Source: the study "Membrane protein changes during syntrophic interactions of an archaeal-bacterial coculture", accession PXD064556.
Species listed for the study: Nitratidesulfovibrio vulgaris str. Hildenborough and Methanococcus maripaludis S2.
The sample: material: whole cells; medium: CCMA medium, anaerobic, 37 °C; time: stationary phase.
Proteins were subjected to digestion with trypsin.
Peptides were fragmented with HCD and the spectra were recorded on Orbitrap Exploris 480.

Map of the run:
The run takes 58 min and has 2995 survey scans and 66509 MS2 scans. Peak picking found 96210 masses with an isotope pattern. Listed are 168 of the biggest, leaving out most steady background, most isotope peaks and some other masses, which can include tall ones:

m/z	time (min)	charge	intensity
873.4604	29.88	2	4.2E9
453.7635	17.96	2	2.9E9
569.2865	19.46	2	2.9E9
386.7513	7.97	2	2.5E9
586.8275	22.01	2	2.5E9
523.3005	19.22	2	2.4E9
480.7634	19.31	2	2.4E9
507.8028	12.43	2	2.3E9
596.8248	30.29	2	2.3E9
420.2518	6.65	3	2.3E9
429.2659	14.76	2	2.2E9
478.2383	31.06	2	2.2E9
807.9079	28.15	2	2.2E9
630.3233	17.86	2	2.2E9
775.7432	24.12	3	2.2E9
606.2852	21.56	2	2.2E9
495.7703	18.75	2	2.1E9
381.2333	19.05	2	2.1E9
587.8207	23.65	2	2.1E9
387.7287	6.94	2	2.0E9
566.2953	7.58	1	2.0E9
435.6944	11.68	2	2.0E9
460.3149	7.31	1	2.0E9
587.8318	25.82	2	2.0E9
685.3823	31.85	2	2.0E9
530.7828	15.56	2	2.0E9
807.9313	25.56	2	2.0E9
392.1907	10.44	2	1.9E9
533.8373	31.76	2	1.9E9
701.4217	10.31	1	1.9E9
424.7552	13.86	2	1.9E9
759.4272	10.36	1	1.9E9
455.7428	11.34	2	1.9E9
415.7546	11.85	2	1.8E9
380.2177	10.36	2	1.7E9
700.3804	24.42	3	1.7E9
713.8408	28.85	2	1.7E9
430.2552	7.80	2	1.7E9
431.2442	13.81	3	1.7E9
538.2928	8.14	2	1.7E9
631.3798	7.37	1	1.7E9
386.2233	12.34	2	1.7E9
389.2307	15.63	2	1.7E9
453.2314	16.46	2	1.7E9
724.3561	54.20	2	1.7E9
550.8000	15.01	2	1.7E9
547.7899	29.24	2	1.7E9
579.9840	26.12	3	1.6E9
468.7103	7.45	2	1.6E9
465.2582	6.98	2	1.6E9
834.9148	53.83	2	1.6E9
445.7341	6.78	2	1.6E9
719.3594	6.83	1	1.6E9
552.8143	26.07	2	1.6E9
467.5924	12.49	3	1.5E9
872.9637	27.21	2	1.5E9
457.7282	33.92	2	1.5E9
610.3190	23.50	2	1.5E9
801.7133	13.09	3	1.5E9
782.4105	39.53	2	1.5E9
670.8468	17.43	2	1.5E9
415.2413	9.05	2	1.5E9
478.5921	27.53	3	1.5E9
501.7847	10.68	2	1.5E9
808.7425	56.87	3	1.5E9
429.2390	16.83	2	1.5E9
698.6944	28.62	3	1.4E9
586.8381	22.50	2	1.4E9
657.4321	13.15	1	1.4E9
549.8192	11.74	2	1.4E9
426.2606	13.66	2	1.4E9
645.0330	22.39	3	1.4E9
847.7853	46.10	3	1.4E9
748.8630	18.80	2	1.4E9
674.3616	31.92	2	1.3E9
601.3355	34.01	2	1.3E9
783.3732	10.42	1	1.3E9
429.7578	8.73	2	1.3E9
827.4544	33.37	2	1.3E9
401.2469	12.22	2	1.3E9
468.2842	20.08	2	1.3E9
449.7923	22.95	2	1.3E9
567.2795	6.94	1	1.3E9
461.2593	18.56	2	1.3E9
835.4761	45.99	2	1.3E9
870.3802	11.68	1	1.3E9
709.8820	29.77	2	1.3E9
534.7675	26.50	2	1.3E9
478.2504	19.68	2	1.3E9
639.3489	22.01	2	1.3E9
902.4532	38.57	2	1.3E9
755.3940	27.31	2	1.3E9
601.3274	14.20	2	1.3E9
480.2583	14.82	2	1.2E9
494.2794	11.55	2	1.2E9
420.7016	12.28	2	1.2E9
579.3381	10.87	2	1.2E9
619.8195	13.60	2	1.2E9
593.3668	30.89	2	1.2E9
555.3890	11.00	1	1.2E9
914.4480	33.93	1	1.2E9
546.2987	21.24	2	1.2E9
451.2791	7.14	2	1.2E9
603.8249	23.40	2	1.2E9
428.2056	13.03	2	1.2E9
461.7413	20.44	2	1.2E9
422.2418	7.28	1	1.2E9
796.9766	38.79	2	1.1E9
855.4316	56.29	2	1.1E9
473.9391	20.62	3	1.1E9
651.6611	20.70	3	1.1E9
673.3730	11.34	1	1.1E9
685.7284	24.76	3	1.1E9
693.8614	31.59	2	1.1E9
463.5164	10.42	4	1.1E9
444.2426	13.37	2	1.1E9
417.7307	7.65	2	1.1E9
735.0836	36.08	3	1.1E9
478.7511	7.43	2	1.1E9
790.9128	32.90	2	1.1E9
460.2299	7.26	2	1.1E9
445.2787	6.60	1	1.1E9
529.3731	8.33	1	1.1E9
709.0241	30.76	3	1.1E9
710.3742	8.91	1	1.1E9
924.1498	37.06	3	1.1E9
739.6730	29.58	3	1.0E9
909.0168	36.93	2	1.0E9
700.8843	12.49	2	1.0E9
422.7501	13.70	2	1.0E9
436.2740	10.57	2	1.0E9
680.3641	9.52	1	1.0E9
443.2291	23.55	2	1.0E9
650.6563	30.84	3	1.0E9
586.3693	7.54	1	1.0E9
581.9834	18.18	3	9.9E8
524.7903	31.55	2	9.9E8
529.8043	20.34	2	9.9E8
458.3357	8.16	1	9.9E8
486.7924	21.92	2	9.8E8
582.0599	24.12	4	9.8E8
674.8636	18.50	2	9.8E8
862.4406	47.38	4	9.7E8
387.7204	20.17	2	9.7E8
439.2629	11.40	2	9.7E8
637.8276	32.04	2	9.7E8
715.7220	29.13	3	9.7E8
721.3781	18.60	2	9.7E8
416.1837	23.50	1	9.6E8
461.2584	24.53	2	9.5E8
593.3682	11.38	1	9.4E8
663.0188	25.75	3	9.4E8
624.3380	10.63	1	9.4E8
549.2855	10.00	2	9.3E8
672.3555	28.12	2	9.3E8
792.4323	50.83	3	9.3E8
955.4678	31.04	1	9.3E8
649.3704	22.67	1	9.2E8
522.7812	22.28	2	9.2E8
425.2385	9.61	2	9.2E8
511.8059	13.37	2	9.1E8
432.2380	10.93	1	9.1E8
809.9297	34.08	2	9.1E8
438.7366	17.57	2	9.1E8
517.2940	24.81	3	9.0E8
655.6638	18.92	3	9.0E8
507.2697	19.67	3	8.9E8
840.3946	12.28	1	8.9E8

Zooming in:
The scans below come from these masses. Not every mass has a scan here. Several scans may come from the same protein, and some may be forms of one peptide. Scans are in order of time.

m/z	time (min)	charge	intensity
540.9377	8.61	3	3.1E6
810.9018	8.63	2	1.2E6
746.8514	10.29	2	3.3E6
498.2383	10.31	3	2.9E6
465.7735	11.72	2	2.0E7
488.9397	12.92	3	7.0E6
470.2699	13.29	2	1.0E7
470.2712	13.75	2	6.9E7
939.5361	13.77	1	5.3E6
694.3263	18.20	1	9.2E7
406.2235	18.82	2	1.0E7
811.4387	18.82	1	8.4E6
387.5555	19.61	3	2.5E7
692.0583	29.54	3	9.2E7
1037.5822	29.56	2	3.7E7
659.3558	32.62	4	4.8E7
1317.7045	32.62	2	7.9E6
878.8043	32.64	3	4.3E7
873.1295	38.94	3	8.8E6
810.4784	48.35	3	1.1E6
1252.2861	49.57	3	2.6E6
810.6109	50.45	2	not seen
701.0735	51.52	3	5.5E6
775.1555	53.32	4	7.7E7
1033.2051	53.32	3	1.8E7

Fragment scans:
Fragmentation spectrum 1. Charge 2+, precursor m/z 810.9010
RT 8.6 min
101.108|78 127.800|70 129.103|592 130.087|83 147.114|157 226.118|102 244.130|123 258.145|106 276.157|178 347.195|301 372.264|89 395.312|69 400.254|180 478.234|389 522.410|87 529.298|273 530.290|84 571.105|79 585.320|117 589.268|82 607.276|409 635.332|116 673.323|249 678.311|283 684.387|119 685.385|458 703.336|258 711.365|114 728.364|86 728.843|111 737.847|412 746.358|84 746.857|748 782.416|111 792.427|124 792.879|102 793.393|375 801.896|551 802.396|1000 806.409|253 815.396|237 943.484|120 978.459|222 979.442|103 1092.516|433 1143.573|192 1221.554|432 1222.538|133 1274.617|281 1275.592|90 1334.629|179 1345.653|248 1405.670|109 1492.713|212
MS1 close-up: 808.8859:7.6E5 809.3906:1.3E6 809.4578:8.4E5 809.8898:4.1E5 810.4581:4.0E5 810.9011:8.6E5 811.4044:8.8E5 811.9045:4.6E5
Assigned peaks: {"101.108": "a1", "129.103": "y1-H2O", "130.087": "y1-NH3", "147.114": "y1", "244.130": "DK internal", "258.145": "y2-H2O", "276.157": "y2", "347.195": "y3", "372.264": "a4", "400.254": "b4", "478.234": "y4", "529.298": "b5", "589.268": "y5-H2O", "607.276": "y5", "673.323": "b13++", "678.311": "y6", "703.336": "y13++", "728.843": "b14-H2O++", "737.847": "b14++", "746.857": "y14++", "801.896": "precursor-H2O++", "802.396": "precursor-NH3++", "806.409": "y7", "815.396": "b8", "943.484": "b9", "978.459": "y9", "1092.516": "y10", "1143.573": "b11", "1221.554": "y11", "1274.617": "b12", "1334.629": "y12", "1345.653": "b13", "1405.670": "y13", "1492.713": "y14"}
Best match: KSALENGDKAEMAEK
Reliability: 0.99
Protein: CRM domain-containing protein (MMP0155, Q6M0W3, Methanococcus maripaludis)

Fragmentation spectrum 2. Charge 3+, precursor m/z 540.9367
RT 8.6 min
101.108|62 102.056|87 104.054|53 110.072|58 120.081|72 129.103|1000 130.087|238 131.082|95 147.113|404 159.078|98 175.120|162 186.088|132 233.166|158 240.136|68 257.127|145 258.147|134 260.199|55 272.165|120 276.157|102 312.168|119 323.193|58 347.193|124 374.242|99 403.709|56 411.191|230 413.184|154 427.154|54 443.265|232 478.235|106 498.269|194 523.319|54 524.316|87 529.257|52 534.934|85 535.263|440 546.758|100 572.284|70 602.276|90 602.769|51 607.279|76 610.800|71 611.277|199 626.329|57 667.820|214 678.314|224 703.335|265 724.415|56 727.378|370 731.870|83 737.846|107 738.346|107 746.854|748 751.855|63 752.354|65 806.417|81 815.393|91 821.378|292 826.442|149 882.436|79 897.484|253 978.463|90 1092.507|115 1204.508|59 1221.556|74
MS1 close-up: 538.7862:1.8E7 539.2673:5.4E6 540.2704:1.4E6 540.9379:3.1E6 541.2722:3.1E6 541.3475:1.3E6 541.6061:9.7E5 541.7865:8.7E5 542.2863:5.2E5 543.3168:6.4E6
Same neutral mass as scan 1, in a different charge state and at about the same time. Shared peaks include scan 1's y5, y6, y7, y9, y10, y11, y13++ and y14++.
Assigned peaks: {"101.108": "a1", "102.056": "imm E", "104.054": "imm M", "129.103": "y1-H2O", "130.087": "y1-NH3", "131.082": "SA-CO internal", "147.113": "y1", "159.078": "SA internal", "258.147": "y2-H2O", "276.157": "y2", "347.193": "y3", "403.709": "y7++", "478.235": "y4", "534.934": "precursor-H2O+++", "535.263": "precursor-NH3+++", "546.758": "y10++", "572.284": "b11++", "602.276": "y11-H2O++", "602.769": "y11-NH3++", "607.279": "y5", "611.277": "y11++", "667.820": "y12++", "678.314": "y6", "703.335": "y13++", "737.846": "b14++", "738.346": "y14-NH3++", "746.854": "y14++", "806.417": "y7", "815.393": "b8", "978.463": "y9", "1092.507": "y10", "1204.508": "y11-NH3", "1221.556": "y11"}
Best match: KSALENGDKAEMAEK
Reliability: 0.99
Protein: CRM domain-containing protein (MMP0155, Q6M0W3, Methanococcus maripaludis)

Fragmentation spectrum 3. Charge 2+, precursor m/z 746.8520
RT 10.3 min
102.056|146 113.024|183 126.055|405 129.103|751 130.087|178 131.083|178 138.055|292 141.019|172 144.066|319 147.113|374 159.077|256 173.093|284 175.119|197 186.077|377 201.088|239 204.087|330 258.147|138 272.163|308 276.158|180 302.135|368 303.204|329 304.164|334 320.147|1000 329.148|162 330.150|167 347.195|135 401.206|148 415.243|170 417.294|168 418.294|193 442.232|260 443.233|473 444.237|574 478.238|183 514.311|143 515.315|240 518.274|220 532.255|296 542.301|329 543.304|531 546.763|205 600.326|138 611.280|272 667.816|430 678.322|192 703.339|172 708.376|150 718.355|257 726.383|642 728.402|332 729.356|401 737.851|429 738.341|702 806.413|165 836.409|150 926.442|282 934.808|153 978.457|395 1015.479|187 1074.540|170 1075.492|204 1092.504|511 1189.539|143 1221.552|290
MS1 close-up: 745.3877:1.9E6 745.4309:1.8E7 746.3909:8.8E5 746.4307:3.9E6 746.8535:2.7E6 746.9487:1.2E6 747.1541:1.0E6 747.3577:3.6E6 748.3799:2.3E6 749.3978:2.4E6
Against scan 1, this peptide measures about 128.10 Da lighter. Recurring here: that scan's y3, y4, y6, y7, y9, y10, y11 and y13++. Moved by the same mass: that scan's b4 to 272.163 (b3 here), b5 to 401.206 (b4 here), b11 to 1015.479 (b10 here).
Assigned peaks: {"102.056": "imm E", "129.103": "y1-H2O", "130.087": "y1-NH3", "131.083": "a2", "147.113": "y1", "159.077": "b2", "258.147": "y2-H2O", "272.163": "b3", "276.158": "y2", "347.195": "y3", "401.206": "b4", "478.238": "y4", "546.763": "y10++", "611.280": "y11++", "667.816": "y12++", "678.322": "y6", "703.339": "y13++", "737.851": "precursor-H2O++", "738.341": "precursor-NH3++", "806.413": "y7", "978.457": "y9", "1015.479": "b10", "1075.492": "y10-NH3", "1092.504": "y10", "1221.552": "y11"}
Best match: SALENGDKAEMAEK
Reliability: 0.99
Protein: CRM domain-containing protein (MMP0155, Q6M0W3, Methanococcus maripaludis)

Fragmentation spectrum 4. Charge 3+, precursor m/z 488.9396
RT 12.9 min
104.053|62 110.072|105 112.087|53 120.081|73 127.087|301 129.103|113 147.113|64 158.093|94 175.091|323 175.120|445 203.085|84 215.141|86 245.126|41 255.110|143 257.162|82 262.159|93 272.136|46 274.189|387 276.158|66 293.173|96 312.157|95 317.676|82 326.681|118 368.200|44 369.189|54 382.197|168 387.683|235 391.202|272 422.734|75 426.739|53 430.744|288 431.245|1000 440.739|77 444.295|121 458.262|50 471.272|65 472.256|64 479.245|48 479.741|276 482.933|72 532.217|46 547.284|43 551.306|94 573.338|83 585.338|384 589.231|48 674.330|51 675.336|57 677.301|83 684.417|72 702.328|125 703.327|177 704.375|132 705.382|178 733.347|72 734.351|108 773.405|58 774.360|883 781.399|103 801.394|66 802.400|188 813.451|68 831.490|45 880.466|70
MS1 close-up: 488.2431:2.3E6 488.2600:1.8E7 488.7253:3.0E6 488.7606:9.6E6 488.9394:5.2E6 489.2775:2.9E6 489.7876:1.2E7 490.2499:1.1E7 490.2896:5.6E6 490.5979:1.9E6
Assigned peaks: {"110.072": "imm H", "112.087": "imm R-NH3", "127.087": "b2-NH3++", "158.093": "y1-NH3", "175.120": "y1", "257.162": "y2-NH3", "274.189": "y2", "276.158": "b5++", "293.173": "y5++", "312.157": "PVD internal", "317.676": "b6-H2O++", "326.681": "b6++", "382.197": "b7-H2O++", "391.202": "b7++", "440.739": "b8++", "482.933": "precursor-H2O+++", "551.306": "b5", "585.338": "y5", "781.399": "b7", "813.451": "y7", "880.466": "b8"}
Best match: RLGSHTEVPVDVR
Reliability: 0.99
Protein: Sigma-54 dependent transcriptional regulator (DVU_2275, Q729S4, Nitratidesulfovibrio vulgaris)

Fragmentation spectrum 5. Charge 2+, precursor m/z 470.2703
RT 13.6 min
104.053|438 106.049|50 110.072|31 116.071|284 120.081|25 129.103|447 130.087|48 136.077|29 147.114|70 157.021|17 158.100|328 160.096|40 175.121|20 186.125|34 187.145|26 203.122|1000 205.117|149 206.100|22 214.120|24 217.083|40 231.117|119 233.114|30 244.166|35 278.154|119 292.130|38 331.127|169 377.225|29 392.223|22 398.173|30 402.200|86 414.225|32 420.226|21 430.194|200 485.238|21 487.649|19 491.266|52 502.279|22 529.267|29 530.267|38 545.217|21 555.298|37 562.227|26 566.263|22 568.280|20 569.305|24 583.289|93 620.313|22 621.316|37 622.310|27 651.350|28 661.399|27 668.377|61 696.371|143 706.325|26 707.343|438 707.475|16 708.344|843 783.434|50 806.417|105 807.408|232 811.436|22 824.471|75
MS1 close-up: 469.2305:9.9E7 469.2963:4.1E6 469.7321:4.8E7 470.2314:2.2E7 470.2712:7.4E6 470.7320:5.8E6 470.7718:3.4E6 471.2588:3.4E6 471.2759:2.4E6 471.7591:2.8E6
Assigned peaks: {"116.071": "y1", "136.077": "imm Y", "186.125": "b2", "244.166": "y2", "420.226": "b4", "555.298": "a5", "566.263": "b5-NH3", "583.289": "b5", "668.377": "a6", "696.371": "b6", "811.436": "y7", "824.471": "b7"}
Best match: KGYAYIKP
Reliability: 0.90
Protein: Uncharacterized protein (DVU_0595, Q72EI3, Nitratidesulfovibrio vulgaris)
Probable second peptide in the scan: MVSENVMK, 2+, precursor 469.23. Ions: y1 147.114, b2 231.117, y2 278.154, y3 377.225, y4 491.266, y5 620.313, y6 707.343

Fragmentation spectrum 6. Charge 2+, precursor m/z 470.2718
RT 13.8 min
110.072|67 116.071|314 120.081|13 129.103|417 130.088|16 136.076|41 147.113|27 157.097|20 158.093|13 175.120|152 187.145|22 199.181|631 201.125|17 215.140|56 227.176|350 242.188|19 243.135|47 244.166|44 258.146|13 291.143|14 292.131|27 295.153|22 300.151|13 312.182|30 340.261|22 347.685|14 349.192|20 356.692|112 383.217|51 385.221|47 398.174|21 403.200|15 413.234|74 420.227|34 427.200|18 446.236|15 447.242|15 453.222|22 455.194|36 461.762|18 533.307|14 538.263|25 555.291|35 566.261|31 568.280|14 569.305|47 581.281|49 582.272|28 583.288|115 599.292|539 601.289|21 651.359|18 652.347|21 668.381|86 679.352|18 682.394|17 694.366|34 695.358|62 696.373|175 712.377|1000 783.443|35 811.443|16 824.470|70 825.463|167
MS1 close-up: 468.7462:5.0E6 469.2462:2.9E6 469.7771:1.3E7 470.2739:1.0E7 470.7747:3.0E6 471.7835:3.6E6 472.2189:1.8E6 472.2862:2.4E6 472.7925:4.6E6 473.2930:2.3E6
The same precursor as scan 5 and at about the same time. The peaks in common include scan 5's b4, b5, b6, b7, y1, y2 and y7.
Assigned peaks: {"116.071": "y1", "136.076": "imm Y", "244.166": "y2", "349.192": "b3", "403.200": "b4-NH3", "420.227": "b4", "461.762": "precursor-NH3++", "555.291": "a5", "566.261": "b5-NH3", "583.288": "b5", "668.381": "a6", "679.352": "b6-NH3", "696.373": "b6", "811.443": "y7", "824.470": "b7"}
Best match: KGYAYIKP
Reliability: 0.99
Protein: Uncharacterized protein (DVU_0595, Q72EI3, Nitratidesulfovibrio vulgaris)
Probable second peptide in the scan: LLLESAHR, 2+, precursor 469.78. Ions: y1 175.120, b2 227.176, b3 340.261, y3 383.217, y5 599.292, y6 712.377, y7 825.463

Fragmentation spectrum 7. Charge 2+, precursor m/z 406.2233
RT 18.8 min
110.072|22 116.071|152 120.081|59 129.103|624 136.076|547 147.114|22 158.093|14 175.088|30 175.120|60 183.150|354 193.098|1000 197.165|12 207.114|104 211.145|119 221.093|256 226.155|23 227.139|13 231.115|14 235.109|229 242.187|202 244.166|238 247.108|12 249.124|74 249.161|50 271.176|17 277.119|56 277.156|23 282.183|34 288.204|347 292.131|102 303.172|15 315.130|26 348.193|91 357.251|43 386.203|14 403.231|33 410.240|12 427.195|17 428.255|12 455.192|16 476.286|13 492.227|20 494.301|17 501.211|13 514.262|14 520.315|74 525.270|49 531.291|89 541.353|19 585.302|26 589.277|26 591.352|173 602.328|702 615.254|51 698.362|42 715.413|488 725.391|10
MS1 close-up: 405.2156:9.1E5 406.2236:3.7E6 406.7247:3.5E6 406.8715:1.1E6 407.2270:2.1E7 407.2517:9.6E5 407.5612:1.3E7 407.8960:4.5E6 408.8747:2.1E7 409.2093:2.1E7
Compared with scan 5, this peptide measures about 128.09 Da lighter. Recurring here: that scan's y1 and y2. Shifted by that mass: scan 5's b4 to 292.131 (b3 here), b5 to 455.192 (b4 here).
Assigned peaks: {"116.071": "y1", "136.076": "imm Y", "193.098": "a2", "221.093": "b2", "226.155": "y2-H2O", "227.139": "y2-NH3", "244.166": "y2", "292.131": "b3", "348.193": "AYI internal", "357.251": "y3", "455.192": "b4", "476.286": "AYIK internal", "520.315": "y4", "591.352": "y5"}
Best match: GYAYIKP
Reliability: 0.99
Protein: Uncharacterized protein (DVU_0595, Q72EI3, Nitratidesulfovibrio vulgaris)

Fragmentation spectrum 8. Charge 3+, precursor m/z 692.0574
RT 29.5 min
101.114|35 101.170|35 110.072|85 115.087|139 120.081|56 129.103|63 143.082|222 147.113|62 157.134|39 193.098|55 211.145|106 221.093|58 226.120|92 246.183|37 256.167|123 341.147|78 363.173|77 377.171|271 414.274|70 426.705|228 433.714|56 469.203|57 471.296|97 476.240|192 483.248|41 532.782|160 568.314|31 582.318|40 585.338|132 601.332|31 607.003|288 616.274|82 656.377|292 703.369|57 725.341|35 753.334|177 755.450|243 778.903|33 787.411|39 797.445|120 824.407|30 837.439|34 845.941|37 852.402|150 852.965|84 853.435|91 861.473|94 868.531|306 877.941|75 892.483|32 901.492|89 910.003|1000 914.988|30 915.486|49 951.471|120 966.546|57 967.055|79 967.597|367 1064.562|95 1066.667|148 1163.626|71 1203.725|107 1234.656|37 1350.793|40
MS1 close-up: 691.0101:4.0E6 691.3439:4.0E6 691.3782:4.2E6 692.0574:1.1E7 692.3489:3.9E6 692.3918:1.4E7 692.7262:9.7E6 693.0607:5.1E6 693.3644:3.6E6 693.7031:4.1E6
Assigned peaks: {"110.072": "imm H", "115.087": "a2", "120.081": "imm F", "129.103": "y1-H2O", "143.082": "b2", "147.113": "y1", "211.145": "LP internal", "226.120": "PQ internal", "246.183": "y2", "256.167": "b3", "341.147": "PQD internal", "414.274": "y4", "469.203": "PQDQ internal", "471.296": "y5", "568.314": "y6-NH3", "585.338": "y6", "607.003": "y17+++", "616.274": "PQDQF internal", "656.377": "y7", "753.334": "PQDQFH internal", "755.450": "y8", "797.445": "y15++", "852.965": "y16-NH3++", "853.435": "b8-H2O", "861.473": "y16++", "868.531": "y9", "901.492": "y17-NH3++", "910.003": "y17++", "914.988": "b18++", "915.486": "b18++ isotope", "966.546": "y18++", "967.055": "y18++ isotope", "967.597": "y10", "1066.667": "y11", "1203.725": "y12", "1350.793": "y13"}
Best match: AALPQDQFHVVLVANGPAVK
Reliability: 0.99
Protein: Uncharacterized protein (DVU_0595, Q72EI3, Nitratidesulfovibrio vulgaris)

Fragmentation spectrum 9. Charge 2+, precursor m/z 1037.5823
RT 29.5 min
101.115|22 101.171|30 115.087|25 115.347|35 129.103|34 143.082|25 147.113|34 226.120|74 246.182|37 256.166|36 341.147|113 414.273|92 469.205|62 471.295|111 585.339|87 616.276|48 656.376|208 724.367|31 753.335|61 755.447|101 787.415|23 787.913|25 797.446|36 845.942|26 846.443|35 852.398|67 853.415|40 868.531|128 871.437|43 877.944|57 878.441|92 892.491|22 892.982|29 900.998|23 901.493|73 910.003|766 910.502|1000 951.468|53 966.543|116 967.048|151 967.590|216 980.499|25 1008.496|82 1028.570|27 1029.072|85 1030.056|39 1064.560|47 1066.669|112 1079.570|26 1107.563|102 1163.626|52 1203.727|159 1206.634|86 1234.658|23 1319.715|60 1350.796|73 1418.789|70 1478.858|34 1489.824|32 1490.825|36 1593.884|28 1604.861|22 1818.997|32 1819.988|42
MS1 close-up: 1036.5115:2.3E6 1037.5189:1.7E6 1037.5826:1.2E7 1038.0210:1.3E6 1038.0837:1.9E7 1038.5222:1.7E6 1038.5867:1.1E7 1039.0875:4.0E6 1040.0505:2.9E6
Same neutral mass as scan 8, in a different charge state and at about the same time. The peaks in common include that scan's y9, y10, y11, y12, y13, y15++, y17++ and y18++.
Assigned peaks: {"115.087": "a2", "129.103": "y1-H2O", "143.082": "b2", "147.113": "y1", "226.120": "PQ internal", "246.182": "y2", "256.166": "b3", "341.147": "PQD internal", "414.273": "y4", "469.205": "PQDQ internal", "471.295": "y5", "585.339": "y6", "616.276": "PQDQF internal", "656.376": "y7", "724.367": "b7", "753.335": "PQDQFH internal", "755.447": "y8", "797.446": "y15++", "868.531": "y9", "871.437": "b8", "900.998": "y17-H2O++", "901.493": "y17-NH3++", "910.003": "y17++", "910.502": "y17++ isotope", "966.543": "y18++", "967.048": "y18++ isotope", "967.590": "y10", "980.499": "a9", "1008.496": "b9", "1028.570": "precursor-H2O++", "1029.072": "precursor-NH3++", "1066.669": "y11", "1079.570": "a10", "1107.563": "b10", "1203.727": "y12", "1206.634": "b11", "1319.715": "b12", "1350.796": "y13", "1418.789": "b13", "1478.858": "y14", "1489.824": "b14", "1490.825": "b14 isotope", "1593.884": "y15", "1818.997": "y17", "1819.988": "y17 isotope"}
Best match: AALPQDQFHVVLVANGPAVK
Reliability: 0.99
Protein: Uncharacterized protein (DVU_0595, Q72EI3, Nitratidesulfovibrio vulgaris)

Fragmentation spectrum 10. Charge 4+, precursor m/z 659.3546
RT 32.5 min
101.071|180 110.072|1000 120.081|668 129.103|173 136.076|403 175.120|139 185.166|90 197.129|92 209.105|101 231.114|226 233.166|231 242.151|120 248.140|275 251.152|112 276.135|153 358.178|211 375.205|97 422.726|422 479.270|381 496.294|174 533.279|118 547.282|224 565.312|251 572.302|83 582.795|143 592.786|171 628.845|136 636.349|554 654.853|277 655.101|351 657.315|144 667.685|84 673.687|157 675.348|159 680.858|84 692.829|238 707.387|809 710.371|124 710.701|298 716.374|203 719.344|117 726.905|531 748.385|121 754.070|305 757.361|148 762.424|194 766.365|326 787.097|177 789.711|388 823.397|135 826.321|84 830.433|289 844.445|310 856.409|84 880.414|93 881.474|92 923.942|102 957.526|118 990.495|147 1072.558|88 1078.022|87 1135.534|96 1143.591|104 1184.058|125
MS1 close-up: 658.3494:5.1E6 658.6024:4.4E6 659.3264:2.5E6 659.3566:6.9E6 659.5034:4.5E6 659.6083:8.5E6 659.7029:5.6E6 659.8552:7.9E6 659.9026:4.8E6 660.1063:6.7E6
Assigned peaks: {"101.071": "a1", "110.072": "imm H", "120.081": "imm F", "175.120": "y1", "197.129": "PV internal", "209.105": "HA internal", "242.151": "LQ internal", "248.140": "a2", "251.152": "LH internal", "276.135": "b2", "358.178": "b3-NH3", "375.205": "b3", "422.726": "y8++", "479.270": "y9++", "547.282": "b9-H2O++", "565.312": "y5", "572.302": "y11++", "582.795": "b10-H2O++", "628.845": "y12++", "636.349": "y6", "654.853": "precursor-H2O++++", "655.101": "precursor-NH3++++", "673.687": "y19+++", "680.858": "b12-H2O++", "707.387": "y7", "716.374": "y20+++", "726.905": "y14++", "754.070": "y21+++", "762.424": "y15++", "787.097": "y22+++", "830.433": "b15-H2O++", "844.445": "y8", "881.474": "y17++", "957.526": "y9", "1072.558": "y10", "1143.591": "y11"}
Best match: QFVLQEQTHAPVIADLHAAGVSFR
Reliability: 0.99
Protein: Uncharacterized protein (DVU_0595, Q72EI3, Nitratidesulfovibrio vulgaris)

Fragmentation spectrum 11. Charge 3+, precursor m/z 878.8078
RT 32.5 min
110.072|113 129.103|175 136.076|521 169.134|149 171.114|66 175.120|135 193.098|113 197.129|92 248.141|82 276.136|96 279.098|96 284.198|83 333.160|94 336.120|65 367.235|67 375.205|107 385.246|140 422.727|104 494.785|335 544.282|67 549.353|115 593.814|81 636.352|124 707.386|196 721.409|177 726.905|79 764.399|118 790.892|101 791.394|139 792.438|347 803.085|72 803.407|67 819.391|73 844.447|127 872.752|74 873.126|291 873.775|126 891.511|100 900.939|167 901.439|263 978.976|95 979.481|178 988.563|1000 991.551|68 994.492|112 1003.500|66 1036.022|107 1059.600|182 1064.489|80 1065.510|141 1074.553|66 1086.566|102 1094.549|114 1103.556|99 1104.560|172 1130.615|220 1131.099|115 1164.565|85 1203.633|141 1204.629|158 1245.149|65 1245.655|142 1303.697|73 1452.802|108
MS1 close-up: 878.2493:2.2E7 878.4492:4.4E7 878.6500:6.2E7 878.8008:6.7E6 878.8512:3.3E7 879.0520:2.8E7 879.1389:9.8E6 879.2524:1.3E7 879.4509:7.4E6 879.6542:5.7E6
The same neutral mass as scan 10, in a different charge state and at about the same time. Recurring here: that scan's b2, b3, y1, y6, y7, y8, y8++ and y14++.
Assigned peaks: {"110.072": "imm H", "175.120": "y1", "248.141": "a2", "276.136": "b2", "284.198": "VIA internal", "375.205": "b3", "422.727": "y8++", "636.352": "y6", "707.386": "y7", "726.905": "y14++", "844.447": "y8", "873.126": "precursor-NH3+++", "1245.149": "y23-NH3++", "1245.655": "y23-NH3++ isotope", "1452.802": "y14"}
Best match: QFVLQEQTHAPVIADLHAAGVSFR
Reliability: 0.90
Protein: Uncharacterized protein (DVU_0595, Q72EI3, Nitratidesulfovibrio vulgaris)

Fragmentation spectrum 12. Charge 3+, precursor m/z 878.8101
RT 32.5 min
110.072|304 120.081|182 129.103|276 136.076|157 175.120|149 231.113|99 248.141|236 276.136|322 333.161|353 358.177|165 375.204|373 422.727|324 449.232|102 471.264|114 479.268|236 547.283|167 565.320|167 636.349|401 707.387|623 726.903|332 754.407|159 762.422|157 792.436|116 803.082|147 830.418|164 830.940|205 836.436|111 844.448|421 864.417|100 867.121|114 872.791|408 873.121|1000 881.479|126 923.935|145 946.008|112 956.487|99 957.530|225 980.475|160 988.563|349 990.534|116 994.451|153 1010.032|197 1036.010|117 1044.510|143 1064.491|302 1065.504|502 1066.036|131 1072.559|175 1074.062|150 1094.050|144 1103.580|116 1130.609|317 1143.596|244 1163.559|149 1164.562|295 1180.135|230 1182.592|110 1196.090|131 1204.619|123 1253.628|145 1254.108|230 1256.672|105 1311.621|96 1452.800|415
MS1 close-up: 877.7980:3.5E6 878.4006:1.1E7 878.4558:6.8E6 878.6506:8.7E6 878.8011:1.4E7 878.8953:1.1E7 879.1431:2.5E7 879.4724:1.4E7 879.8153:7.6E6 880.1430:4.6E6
The same precursor as scan 11 and at about the same time. Shared peaks include that scan's b3, y1, y6, y7, y8, y8++, y14 and y14++.
Assigned peaks: {"110.072": "imm H", "120.081": "imm F", "175.120": "y1", "248.141": "a2", "276.136": "b2", "358.177": "b3-NH3", "375.204": "b3", "422.727": "y8++", "471.264": "b4-NH3", "479.268": "y9++", "547.283": "b9-H2O++", "636.349": "y6", "707.387": "y7", "726.903": "y14++", "762.422": "y15++", "844.448": "y8", "872.791": "precursor-H2O+++", "873.121": "precursor-NH3+++", "881.479": "y17++", "956.487": "b8-H2O", "957.530": "y9", "1010.032": "y19++", "1072.559": "y10", "1074.062": "y20++", "1130.609": "y21++", "1143.596": "y11", "1180.135": "y22++", "1182.592": "b10", "1256.672": "y12", "1452.800": "y14"}
Best match: QFVLQEQTHAPVIADLHAAGVSFR
Reliability: 0.90
Protein: Uncharacterized protein (DVU_0595, Q72EI3, Nitratidesulfovibrio vulgaris)

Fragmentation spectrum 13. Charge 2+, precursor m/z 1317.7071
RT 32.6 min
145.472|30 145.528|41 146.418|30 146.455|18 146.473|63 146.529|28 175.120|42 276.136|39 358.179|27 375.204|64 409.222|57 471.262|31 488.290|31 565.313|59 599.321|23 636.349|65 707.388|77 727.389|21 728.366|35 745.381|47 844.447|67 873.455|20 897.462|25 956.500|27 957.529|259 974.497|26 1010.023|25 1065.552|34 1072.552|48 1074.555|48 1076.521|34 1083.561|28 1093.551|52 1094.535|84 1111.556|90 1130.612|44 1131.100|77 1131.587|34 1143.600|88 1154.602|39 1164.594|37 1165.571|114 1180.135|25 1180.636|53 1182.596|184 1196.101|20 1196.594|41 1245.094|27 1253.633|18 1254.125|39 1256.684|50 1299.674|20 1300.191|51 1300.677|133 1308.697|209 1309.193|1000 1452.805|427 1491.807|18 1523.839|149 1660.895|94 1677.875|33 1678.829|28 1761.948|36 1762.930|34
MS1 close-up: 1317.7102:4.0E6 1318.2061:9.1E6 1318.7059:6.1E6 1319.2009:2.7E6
Same neutral mass as scan 11, in a different charge state and at about the same time. The peaks in common include that scan's b2, b3, y1, y6, y7, y8 and y14.
Assigned peaks: {"175.120": "y1", "276.136": "b2", "358.179": "b3-NH3", "375.204": "b3", "409.222": "y3", "471.262": "b4-NH3", "488.290": "b4", "565.313": "y5", "599.321": "b5-NH3", "636.349": "y6", "707.388": "y7", "727.389": "b6-H2O", "728.366": "b6-NH3", "844.447": "y8", "873.455": "b7", "957.529": "y9", "974.497": "b8", "1010.023": "y19++", "1065.552": "y20-NH3++", "1072.552": "y10", "1083.561": "a9", "1093.551": "b9-H2O", "1094.535": "b9-NH3", "1111.556": "b9", "1130.612": "y21++", "1143.600": "y11", "1154.602": "a10", "1164.594": "b10-H2O", "1165.571": "b10-NH3", "1180.135": "y22++", "1180.636": "y22++ isotope", "1182.596": "b10", "1256.684": "y12", "1308.697": "precursor-H2O++", "1309.193": "precursor-NH3++", "1452.805": "y14", "1491.807": "b13", "1523.839": "y15", "1660.895": "y16", "1677.875": "b15", "1761.948": "y17"}
Best match: QFVLQEQTHAPVIADLHAAGVSFR
Reliability: 0.99
Protein: Uncharacterized protein (DVU_0595, Q72EI3, Nitratidesulfovibrio vulgaris)

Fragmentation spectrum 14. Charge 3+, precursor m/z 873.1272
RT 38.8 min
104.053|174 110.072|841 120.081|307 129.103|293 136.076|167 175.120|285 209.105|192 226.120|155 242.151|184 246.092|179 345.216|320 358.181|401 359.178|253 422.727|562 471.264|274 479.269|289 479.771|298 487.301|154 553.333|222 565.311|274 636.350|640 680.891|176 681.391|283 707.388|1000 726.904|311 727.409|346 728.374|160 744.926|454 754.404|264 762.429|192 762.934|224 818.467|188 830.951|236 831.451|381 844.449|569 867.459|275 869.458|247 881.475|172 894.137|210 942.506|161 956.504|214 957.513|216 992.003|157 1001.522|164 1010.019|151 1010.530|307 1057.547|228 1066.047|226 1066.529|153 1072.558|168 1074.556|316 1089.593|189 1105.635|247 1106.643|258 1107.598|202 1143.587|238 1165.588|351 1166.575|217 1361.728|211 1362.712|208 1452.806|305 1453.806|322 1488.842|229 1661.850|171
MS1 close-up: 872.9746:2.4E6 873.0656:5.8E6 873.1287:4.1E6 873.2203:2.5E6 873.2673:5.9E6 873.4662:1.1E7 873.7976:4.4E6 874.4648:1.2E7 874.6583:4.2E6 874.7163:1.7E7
Compared with scan 10, this peptide measures about 17.03 Da lighter. The peaks in common include that scan's y8, y8++, y9++, y10, y11, y14++, y15++ and y17++. Shifted by that mass: that scan's b3 to 358.181.
Assigned peaks: {"110.072": "imm H", "120.081": "imm F", "175.120": "y1", "209.105": "HA internal", "242.151": "LQ internal", "358.181": "b3", "422.727": "y8++", "471.264": "b4", "479.269": "y9++", "479.771": "y9++ isotope", "565.311": "y5", "636.350": "y6", "707.388": "y7", "726.904": "y14++", "727.409": "y14++ isotope", "728.374": "b6", "762.429": "y15++", "762.934": "y15++ isotope", "830.951": "y16++", "831.451": "y16++ isotope", "844.449": "y8", "867.459": "precursor-NH3+++", "881.475": "y17++", "1001.522": "y19-NH3++", "1010.019": "y19++", "1072.558": "y10", "1143.587": "y11", "1452.806": "y14", "1453.806": "y14 isotope"}
Best match: (pyro)-QFVLQEQTHAPVIADLHAAGVSFR
Reliability: 0.99
Protein: Uncharacterized protein (DVU_0595, Q72EI3, Nitratidesulfovibrio vulgaris)

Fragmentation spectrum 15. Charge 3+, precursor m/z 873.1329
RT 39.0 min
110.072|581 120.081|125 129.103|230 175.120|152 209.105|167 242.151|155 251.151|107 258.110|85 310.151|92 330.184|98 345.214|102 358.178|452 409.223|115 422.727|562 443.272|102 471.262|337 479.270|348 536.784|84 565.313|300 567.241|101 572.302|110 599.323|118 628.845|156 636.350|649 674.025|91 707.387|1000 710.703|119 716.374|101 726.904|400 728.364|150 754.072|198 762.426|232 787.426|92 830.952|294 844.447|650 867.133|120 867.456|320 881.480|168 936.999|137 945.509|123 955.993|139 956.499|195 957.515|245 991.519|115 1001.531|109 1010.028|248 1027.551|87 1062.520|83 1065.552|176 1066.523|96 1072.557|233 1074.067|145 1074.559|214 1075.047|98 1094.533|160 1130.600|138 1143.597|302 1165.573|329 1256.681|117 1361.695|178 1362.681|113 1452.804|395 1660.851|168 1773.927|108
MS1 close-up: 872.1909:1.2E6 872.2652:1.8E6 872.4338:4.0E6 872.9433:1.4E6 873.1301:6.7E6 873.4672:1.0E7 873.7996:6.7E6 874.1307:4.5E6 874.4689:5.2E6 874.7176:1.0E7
Same precursor as scan 14 and at about the same time. Shared peaks include that scan's y10, y11, y14, y14++, y15++, y16++, y17++ and y19++.
Assigned peaks: {"110.072": "imm H", "120.081": "imm F", "175.120": "y1", "209.105": "HA internal", "242.151": "LQ internal", "251.151": "LH internal", "258.110": "QE internal", "310.151": "THA internal", "330.184": "a3", "358.178": "b3", "409.223": "y3", "422.727": "y8++", "471.262": "b4", "479.270": "y9++", "536.784": "y10++", "565.313": "y5", "572.302": "y11++", "599.323": "b5", "628.845": "y12++", "636.350": "y6", "707.387": "y7", "726.904": "y14++", "728.364": "b6", "754.072": "y21+++", "762.426": "y15++", "830.952": "y16++", "844.447": "y8", "867.456": "precursor-NH3+++", "881.480": "y17++", "936.999": "y18-NH3++", "945.509": "y18++", "955.993": "b17++", "956.499": "b17++ isotope", "991.519": "b18++", "1010.028": "y19++", "1065.552": "y20-NH3++", "1072.557": "y10", "1074.067": "y20++", "1074.559": "y20++ isotope", "1094.533": "b9", "1130.600": "y21++", "1143.597": "y11", "1165.573": "b10", "1256.681": "y12", "1361.695": "b12", "1452.804": "y14", "1660.851": "b15", "1773.927": "b16"}
Best match: (pyro)-QFVLQEQTHAPVIADLHAAGVSFR
Reliability: 0.99
Protein: Uncharacterized protein (DVU_0595, Q72EI3, Nitratidesulfovibrio vulgaris)

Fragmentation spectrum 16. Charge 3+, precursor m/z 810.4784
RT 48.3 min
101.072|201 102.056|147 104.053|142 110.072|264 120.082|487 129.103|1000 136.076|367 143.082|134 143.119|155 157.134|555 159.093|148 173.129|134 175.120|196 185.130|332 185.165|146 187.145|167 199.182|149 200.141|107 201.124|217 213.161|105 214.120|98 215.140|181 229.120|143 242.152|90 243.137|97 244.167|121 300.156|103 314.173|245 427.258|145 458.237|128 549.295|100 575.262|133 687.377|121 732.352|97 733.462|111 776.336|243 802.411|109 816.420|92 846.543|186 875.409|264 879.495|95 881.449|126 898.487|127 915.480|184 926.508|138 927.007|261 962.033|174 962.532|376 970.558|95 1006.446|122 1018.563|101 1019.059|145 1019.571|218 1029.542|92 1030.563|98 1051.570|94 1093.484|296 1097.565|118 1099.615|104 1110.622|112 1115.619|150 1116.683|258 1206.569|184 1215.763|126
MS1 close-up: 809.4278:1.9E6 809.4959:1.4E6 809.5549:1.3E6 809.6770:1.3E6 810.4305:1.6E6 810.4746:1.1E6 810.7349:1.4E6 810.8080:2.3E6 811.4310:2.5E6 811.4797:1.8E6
Assigned peaks: {"102.056": "imm E", "120.082": "imm F", "129.103": "y1-H2O", "173.129": "a2", "201.124": "b2", "244.167": "y2", "300.156": "b6-NH3++", "458.237": "b9++", "549.295": "b11-H2O++", "687.377": "b7", "733.462": "y6", "816.420": "b8", "846.543": "y7", "915.480": "b9", "1097.565": "b11-H2O", "1116.683": "y10", "1215.763": "y11"}
Best match: ISKETGAEVISVVGNVITIFKPK
Reliability: 0.90
Protein: CRM domain-containing protein (MMP0155, Q6M0W3, Methanococcus maripaludis)

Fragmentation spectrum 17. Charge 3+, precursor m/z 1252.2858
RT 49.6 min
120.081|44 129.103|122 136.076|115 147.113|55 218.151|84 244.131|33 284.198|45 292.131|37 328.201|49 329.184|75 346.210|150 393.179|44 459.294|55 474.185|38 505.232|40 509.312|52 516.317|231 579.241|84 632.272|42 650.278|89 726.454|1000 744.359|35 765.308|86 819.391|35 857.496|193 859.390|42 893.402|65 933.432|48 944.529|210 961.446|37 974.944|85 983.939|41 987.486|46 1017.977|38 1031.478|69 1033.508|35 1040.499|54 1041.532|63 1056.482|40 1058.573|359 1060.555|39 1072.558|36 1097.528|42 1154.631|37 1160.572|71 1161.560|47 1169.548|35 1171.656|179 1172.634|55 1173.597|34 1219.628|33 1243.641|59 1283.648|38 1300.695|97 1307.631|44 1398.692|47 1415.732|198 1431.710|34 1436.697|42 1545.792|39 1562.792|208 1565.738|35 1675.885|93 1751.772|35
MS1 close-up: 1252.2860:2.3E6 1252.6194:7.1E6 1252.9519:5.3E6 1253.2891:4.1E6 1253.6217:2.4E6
Assigned peaks: {"120.081": "imm F", "129.103": "y1-H2O", "136.076": "imm Y", "147.113": "y1", "218.151": "y2", "244.131": "DK internal", "284.198": "LGL internal", "292.131": "b3", "328.201": "y3-H2O", "329.184": "y3-NH3", "346.210": "y3", "393.179": "b4", "459.294": "y4", "505.232": "LFDE internal", "509.312": "PLGLQ internal", "516.317": "y5", "579.241": "b6", "632.272": "b7-H2O", "650.278": "b7", "726.454": "y7", "765.308": "b8", "857.496": "y8", "893.402": "b9", "933.432": "b19++", "944.529": "y9", "974.944": "b20-H2O++", "983.939": "b20++", "1031.478": "b21-H2O++", "1040.499": "b21++", "1041.532": "y10-NH3", "1058.573": "y10", "1154.631": "y11-NH3", "1160.572": "b12", "1161.560": "b23-H2O++", "1171.656": "y11", "1300.695": "y12", "1307.631": "b13", "1398.692": "y13-NH3", "1415.732": "y13", "1431.710": "y27++", "1436.697": "b14", "1545.792": "y14-NH3", "1562.792": "y14", "1565.738": "b15", "1675.885": "y15", "1751.772": "b17"}
Best match: GAYTDAADKPGLFEEADGGTLLFDELNSMPLGLQAK
Reliability: 0.99
Protein: Sigma-54 dependent transcriptional regulator (DVU_2275, Q729S4, Nitratidesulfovibrio vulgaris)

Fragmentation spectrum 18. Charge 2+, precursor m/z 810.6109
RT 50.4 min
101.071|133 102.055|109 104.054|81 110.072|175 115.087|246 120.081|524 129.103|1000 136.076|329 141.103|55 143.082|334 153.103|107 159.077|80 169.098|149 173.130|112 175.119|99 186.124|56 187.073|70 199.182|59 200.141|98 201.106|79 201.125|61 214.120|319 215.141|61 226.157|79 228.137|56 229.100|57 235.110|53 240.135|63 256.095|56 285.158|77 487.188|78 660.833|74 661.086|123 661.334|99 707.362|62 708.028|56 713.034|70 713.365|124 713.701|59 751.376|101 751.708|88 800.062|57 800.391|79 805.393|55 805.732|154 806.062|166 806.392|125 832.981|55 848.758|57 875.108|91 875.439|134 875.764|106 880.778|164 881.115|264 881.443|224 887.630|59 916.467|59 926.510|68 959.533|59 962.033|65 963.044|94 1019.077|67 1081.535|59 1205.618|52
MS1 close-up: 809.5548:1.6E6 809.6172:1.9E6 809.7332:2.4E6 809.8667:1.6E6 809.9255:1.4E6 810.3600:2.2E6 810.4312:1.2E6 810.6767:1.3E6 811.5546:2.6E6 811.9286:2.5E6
Assigned peaks: no assignments
Best match: no confident match

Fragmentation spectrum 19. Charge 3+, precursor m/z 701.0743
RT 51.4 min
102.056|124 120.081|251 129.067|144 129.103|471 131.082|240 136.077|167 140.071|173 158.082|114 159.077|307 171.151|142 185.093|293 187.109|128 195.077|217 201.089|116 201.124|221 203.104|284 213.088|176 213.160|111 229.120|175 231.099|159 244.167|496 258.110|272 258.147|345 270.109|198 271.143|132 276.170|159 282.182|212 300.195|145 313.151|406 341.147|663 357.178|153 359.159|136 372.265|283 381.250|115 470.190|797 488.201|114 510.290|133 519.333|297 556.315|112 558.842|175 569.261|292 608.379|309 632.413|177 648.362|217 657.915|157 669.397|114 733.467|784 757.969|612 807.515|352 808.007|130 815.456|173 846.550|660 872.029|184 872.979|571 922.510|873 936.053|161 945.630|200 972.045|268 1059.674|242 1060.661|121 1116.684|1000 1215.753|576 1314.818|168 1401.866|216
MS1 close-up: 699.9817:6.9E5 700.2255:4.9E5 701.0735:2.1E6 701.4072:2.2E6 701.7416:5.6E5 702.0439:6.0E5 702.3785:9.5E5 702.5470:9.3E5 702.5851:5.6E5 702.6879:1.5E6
Compared with scan 16, the neutral mass is about 328.21 Da lighter. Recurring here: scan 16's y2, y6, y7, y10 and y11. Shifted by that mass: that scan's b7 to 359.159 (b4 here), b8 to 488.201 (b5 here).
Assigned peaks: {"102.056": "a1", "120.081": "imm F", "129.067": "GA internal", "129.103": "y1-H2O", "131.082": "TG-CO internal", "159.077": "TG internal", "187.109": "SV internal", "201.089": "AE internal", "201.124": "IS internal", "203.104": "a2", "213.088": "b2-H2O", "213.160": "VI internal", "229.120": "EV internal", "231.099": "b2", "244.167": "y2", "258.110": "GAE internal", "270.109": "b3-H2O", "271.143": "VGN internal", "276.170": "FK internal", "282.182": "VIS-H2O internal", "300.195": "VIS internal", "341.147": "b4-H2O", "357.178": "GAEV internal", "359.159": "b4", "372.265": "y3", "470.190": "b5-H2O", "488.201": "b5", "519.333": "y4", "558.842": "y10++", "569.261": "b6-H2O", "608.379": "y11++", "632.413": "y5", "657.915": "y12++", "733.467": "y6", "757.969": "y14++", "807.515": "y15++", "846.550": "y7", "872.029": "y16++", "936.053": "y18++", "945.630": "y8", "1059.674": "y9", "1116.684": "y10", "1215.753": "y11", "1314.818": "y12", "1401.866": "y13"}
Best match: ETGAEVISVVGNVITIFKPK
Reliability: 0.99
Protein: CRM domain-containing protein (MMP0155, Q6M0W3, Methanococcus maripaludis)

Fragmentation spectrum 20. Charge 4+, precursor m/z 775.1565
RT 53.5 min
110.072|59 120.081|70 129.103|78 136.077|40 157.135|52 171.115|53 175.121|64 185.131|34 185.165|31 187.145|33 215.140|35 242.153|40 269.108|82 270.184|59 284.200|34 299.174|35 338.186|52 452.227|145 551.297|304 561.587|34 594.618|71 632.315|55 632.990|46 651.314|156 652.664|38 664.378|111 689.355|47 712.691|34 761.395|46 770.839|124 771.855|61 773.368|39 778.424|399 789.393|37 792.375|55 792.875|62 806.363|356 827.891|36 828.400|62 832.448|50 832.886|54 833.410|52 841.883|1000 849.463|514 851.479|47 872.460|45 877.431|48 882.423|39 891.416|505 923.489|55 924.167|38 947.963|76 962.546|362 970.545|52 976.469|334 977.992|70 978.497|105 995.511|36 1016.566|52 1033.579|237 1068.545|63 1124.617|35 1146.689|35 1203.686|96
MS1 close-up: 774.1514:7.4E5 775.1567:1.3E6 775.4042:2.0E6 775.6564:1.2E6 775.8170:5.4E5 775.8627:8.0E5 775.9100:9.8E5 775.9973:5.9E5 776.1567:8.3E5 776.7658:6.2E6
Assigned peaks: {"110.072": "imm H", "136.077": "imm Y", "157.135": "LA-CO internal", "171.115": "AV internal", "175.121": "y1", "185.131": "LA internal", "242.153": "AAV internal", "269.108": "b2", "270.184": "VLG internal", "284.200": "AVL internal", "299.174": "LAN internal", "338.186": "y2", "452.227": "y3", "551.297": "y4", "561.587": "b15+++", "594.618": "b16+++", "632.315": "b17+++", "651.314": "b18+++", "664.378": "y5", "712.691": "b20+++", "761.395": "y6-NH3", "770.839": "b13++", "773.368": "b6", "778.424": "y6", "806.363": "b14++", "832.448": "y7-NH3", "832.886": "b15-H2O++", "841.883": "b15++", "849.463": "y7", "882.423": "b16-H2O++", "891.416": "b16++", "947.963": "b17++", "962.546": "y8", "976.469": "b18++", "995.511": "y19++", "1016.566": "y9-NH3", "1033.579": "y9", "1068.545": "b20++", "1203.686": "y11"}
Best match: MHYDLLVHVDSDDAAVLGLALANIVNYR
Reliability: 0.99
Protein: Uncharacterized protein (DVU_0595, Q72EI3, Nitratidesulfovibrio vulgaris)

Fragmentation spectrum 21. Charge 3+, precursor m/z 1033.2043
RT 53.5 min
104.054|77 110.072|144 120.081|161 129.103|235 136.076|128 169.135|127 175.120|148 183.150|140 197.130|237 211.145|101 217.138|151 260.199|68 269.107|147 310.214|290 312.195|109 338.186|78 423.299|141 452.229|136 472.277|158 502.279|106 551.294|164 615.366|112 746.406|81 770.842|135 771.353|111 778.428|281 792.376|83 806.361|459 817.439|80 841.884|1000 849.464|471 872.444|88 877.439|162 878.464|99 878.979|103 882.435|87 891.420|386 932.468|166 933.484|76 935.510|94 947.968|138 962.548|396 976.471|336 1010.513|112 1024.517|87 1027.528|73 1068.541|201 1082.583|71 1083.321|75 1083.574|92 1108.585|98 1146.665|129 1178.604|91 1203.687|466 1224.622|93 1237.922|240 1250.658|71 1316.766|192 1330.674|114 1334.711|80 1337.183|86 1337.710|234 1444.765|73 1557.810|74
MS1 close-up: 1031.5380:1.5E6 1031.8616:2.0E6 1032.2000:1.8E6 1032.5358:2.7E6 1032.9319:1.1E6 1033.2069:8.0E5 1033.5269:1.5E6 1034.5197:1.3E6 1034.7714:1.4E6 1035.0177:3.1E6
Same neutral mass as scan 20, in a different charge state and at about the same time. The peaks in common include that scan's y1, y2, y3, y4, y6, y7, y8 and y11.
Assigned peaks: {"104.054": "imm M", "110.072": "imm H", "136.076": "imm Y", "175.120": "y1", "269.107": "b2", "338.186": "y2", "452.229": "y3", "551.294": "y4", "770.842": "b13++", "778.428": "y6", "806.361": "b14++", "841.884": "b15++", "849.464": "y7", "872.444": "b7", "891.420": "b16++", "947.968": "b17++", "962.548": "y8", "976.471": "b18++", "1027.528": "precursor-NH3+++", "1068.541": "b20++", "1108.585": "b9", "1146.665": "y10", "1203.687": "y11", "1316.766": "y12"}
Best match: MHYDLLVHVDSDDAAVLGLALANIVNYR
Reliability: 0.99
Protein: Uncharacterized protein (DVU_0595, Q72EI3, Nitratidesulfovibrio vulgaris)

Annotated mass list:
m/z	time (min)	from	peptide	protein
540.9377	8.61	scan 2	KSALENGDKAEMAEK	CRM domain-containing protein (Q6M0W3)
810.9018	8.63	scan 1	KSALENGDKAEMAEK	CRM domain-containing protein (Q6M0W3)
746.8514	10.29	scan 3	SALENGDKAEMAEK	CRM domain-containing protein (Q6M0W3)
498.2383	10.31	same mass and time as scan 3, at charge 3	SALENGDKAEMAEK	CRM domain-containing protein (Q6M0W3)
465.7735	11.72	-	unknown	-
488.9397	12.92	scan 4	RLGSHTEVPVDVR	Sigma-54 dependent transcriptional regulator (Q729S4)
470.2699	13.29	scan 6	KGYAYIKP	Uncharacterized protein (Q72EI3)
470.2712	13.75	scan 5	KGYAYIKP	Uncharacterized protein (Q72EI3)
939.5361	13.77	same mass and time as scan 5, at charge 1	KGYAYIKP	Uncharacterized protein (Q72EI3)
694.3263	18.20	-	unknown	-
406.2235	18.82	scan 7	GYAYIKP	Uncharacterized protein (Q72EI3)
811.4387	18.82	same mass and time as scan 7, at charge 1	GYAYIKP	Uncharacterized protein (Q72EI3)
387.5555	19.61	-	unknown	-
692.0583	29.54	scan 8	AALPQDQFHVVLVANGPAVK	Uncharacterized protein (Q72EI3)
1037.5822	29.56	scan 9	AALPQDQFHVVLVANGPAVK	Uncharacterized protein (Q72EI3)
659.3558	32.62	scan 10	QFVLQEQTHAPVIADLHAAGVSFR	Uncharacterized protein (Q72EI3)
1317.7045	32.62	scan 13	QFVLQEQTHAPVIADLHAAGVSFR	Uncharacterized protein (Q72EI3)
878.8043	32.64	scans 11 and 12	QFVLQEQTHAPVIADLHAAGVSFR	Uncharacterized protein (Q72EI3)
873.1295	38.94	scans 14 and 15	(pyro)-QFVLQEQTHAPVIADLHAAGVSFR	Uncharacterized protein (Q72EI3)
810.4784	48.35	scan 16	ISKETGAEVISVVGNVITIFKPK	CRM domain-containing protein (Q6M0W3)
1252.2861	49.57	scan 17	GAYTDAADKPGLFEEADGGTLLFDELNSMPLGLQAK	Sigma-54 dependent transcriptional regulator (Q729S4)
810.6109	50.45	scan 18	unknown	-
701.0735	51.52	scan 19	ETGAEVISVVGNVITIFKPK	CRM domain-containing protein (Q6M0W3)
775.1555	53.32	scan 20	MHYDLLVHVDSDDAAVLGLALANIVNYR	Uncharacterized protein (Q72EI3)
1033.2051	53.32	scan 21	MHYDLLVHVDSDDAAVLGLALANIVNYR	Uncharacterized protein (Q72EI3)

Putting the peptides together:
- Scans 1, 2, 3, 16 and 19: 4 peptides of CRM domain-containing protein (MMP0155, Q6M0W3, Methanococcus maripaludis). These scans cover residues 58-95 of its 127 residues.
- Scans 4 and 17: 2 peptides of Sigma-54 dependent transcriptional regulator (DVU_2275, Q729S4, Nitratidesulfovibrio vulgaris). These scans cover residues 207-242 and 254-266 of its 484 residues.
- Scans 5, 6, 7, 8, 9, 10, 11, 12, 13, 14, 15, 20 and 21: 5 peptides of Uncharacterized protein (DVU_0595, Q72EI3, Nitratidesulfovibrio vulgaris). These scans cover residues 1-72 and 108-115 of its 115 residues.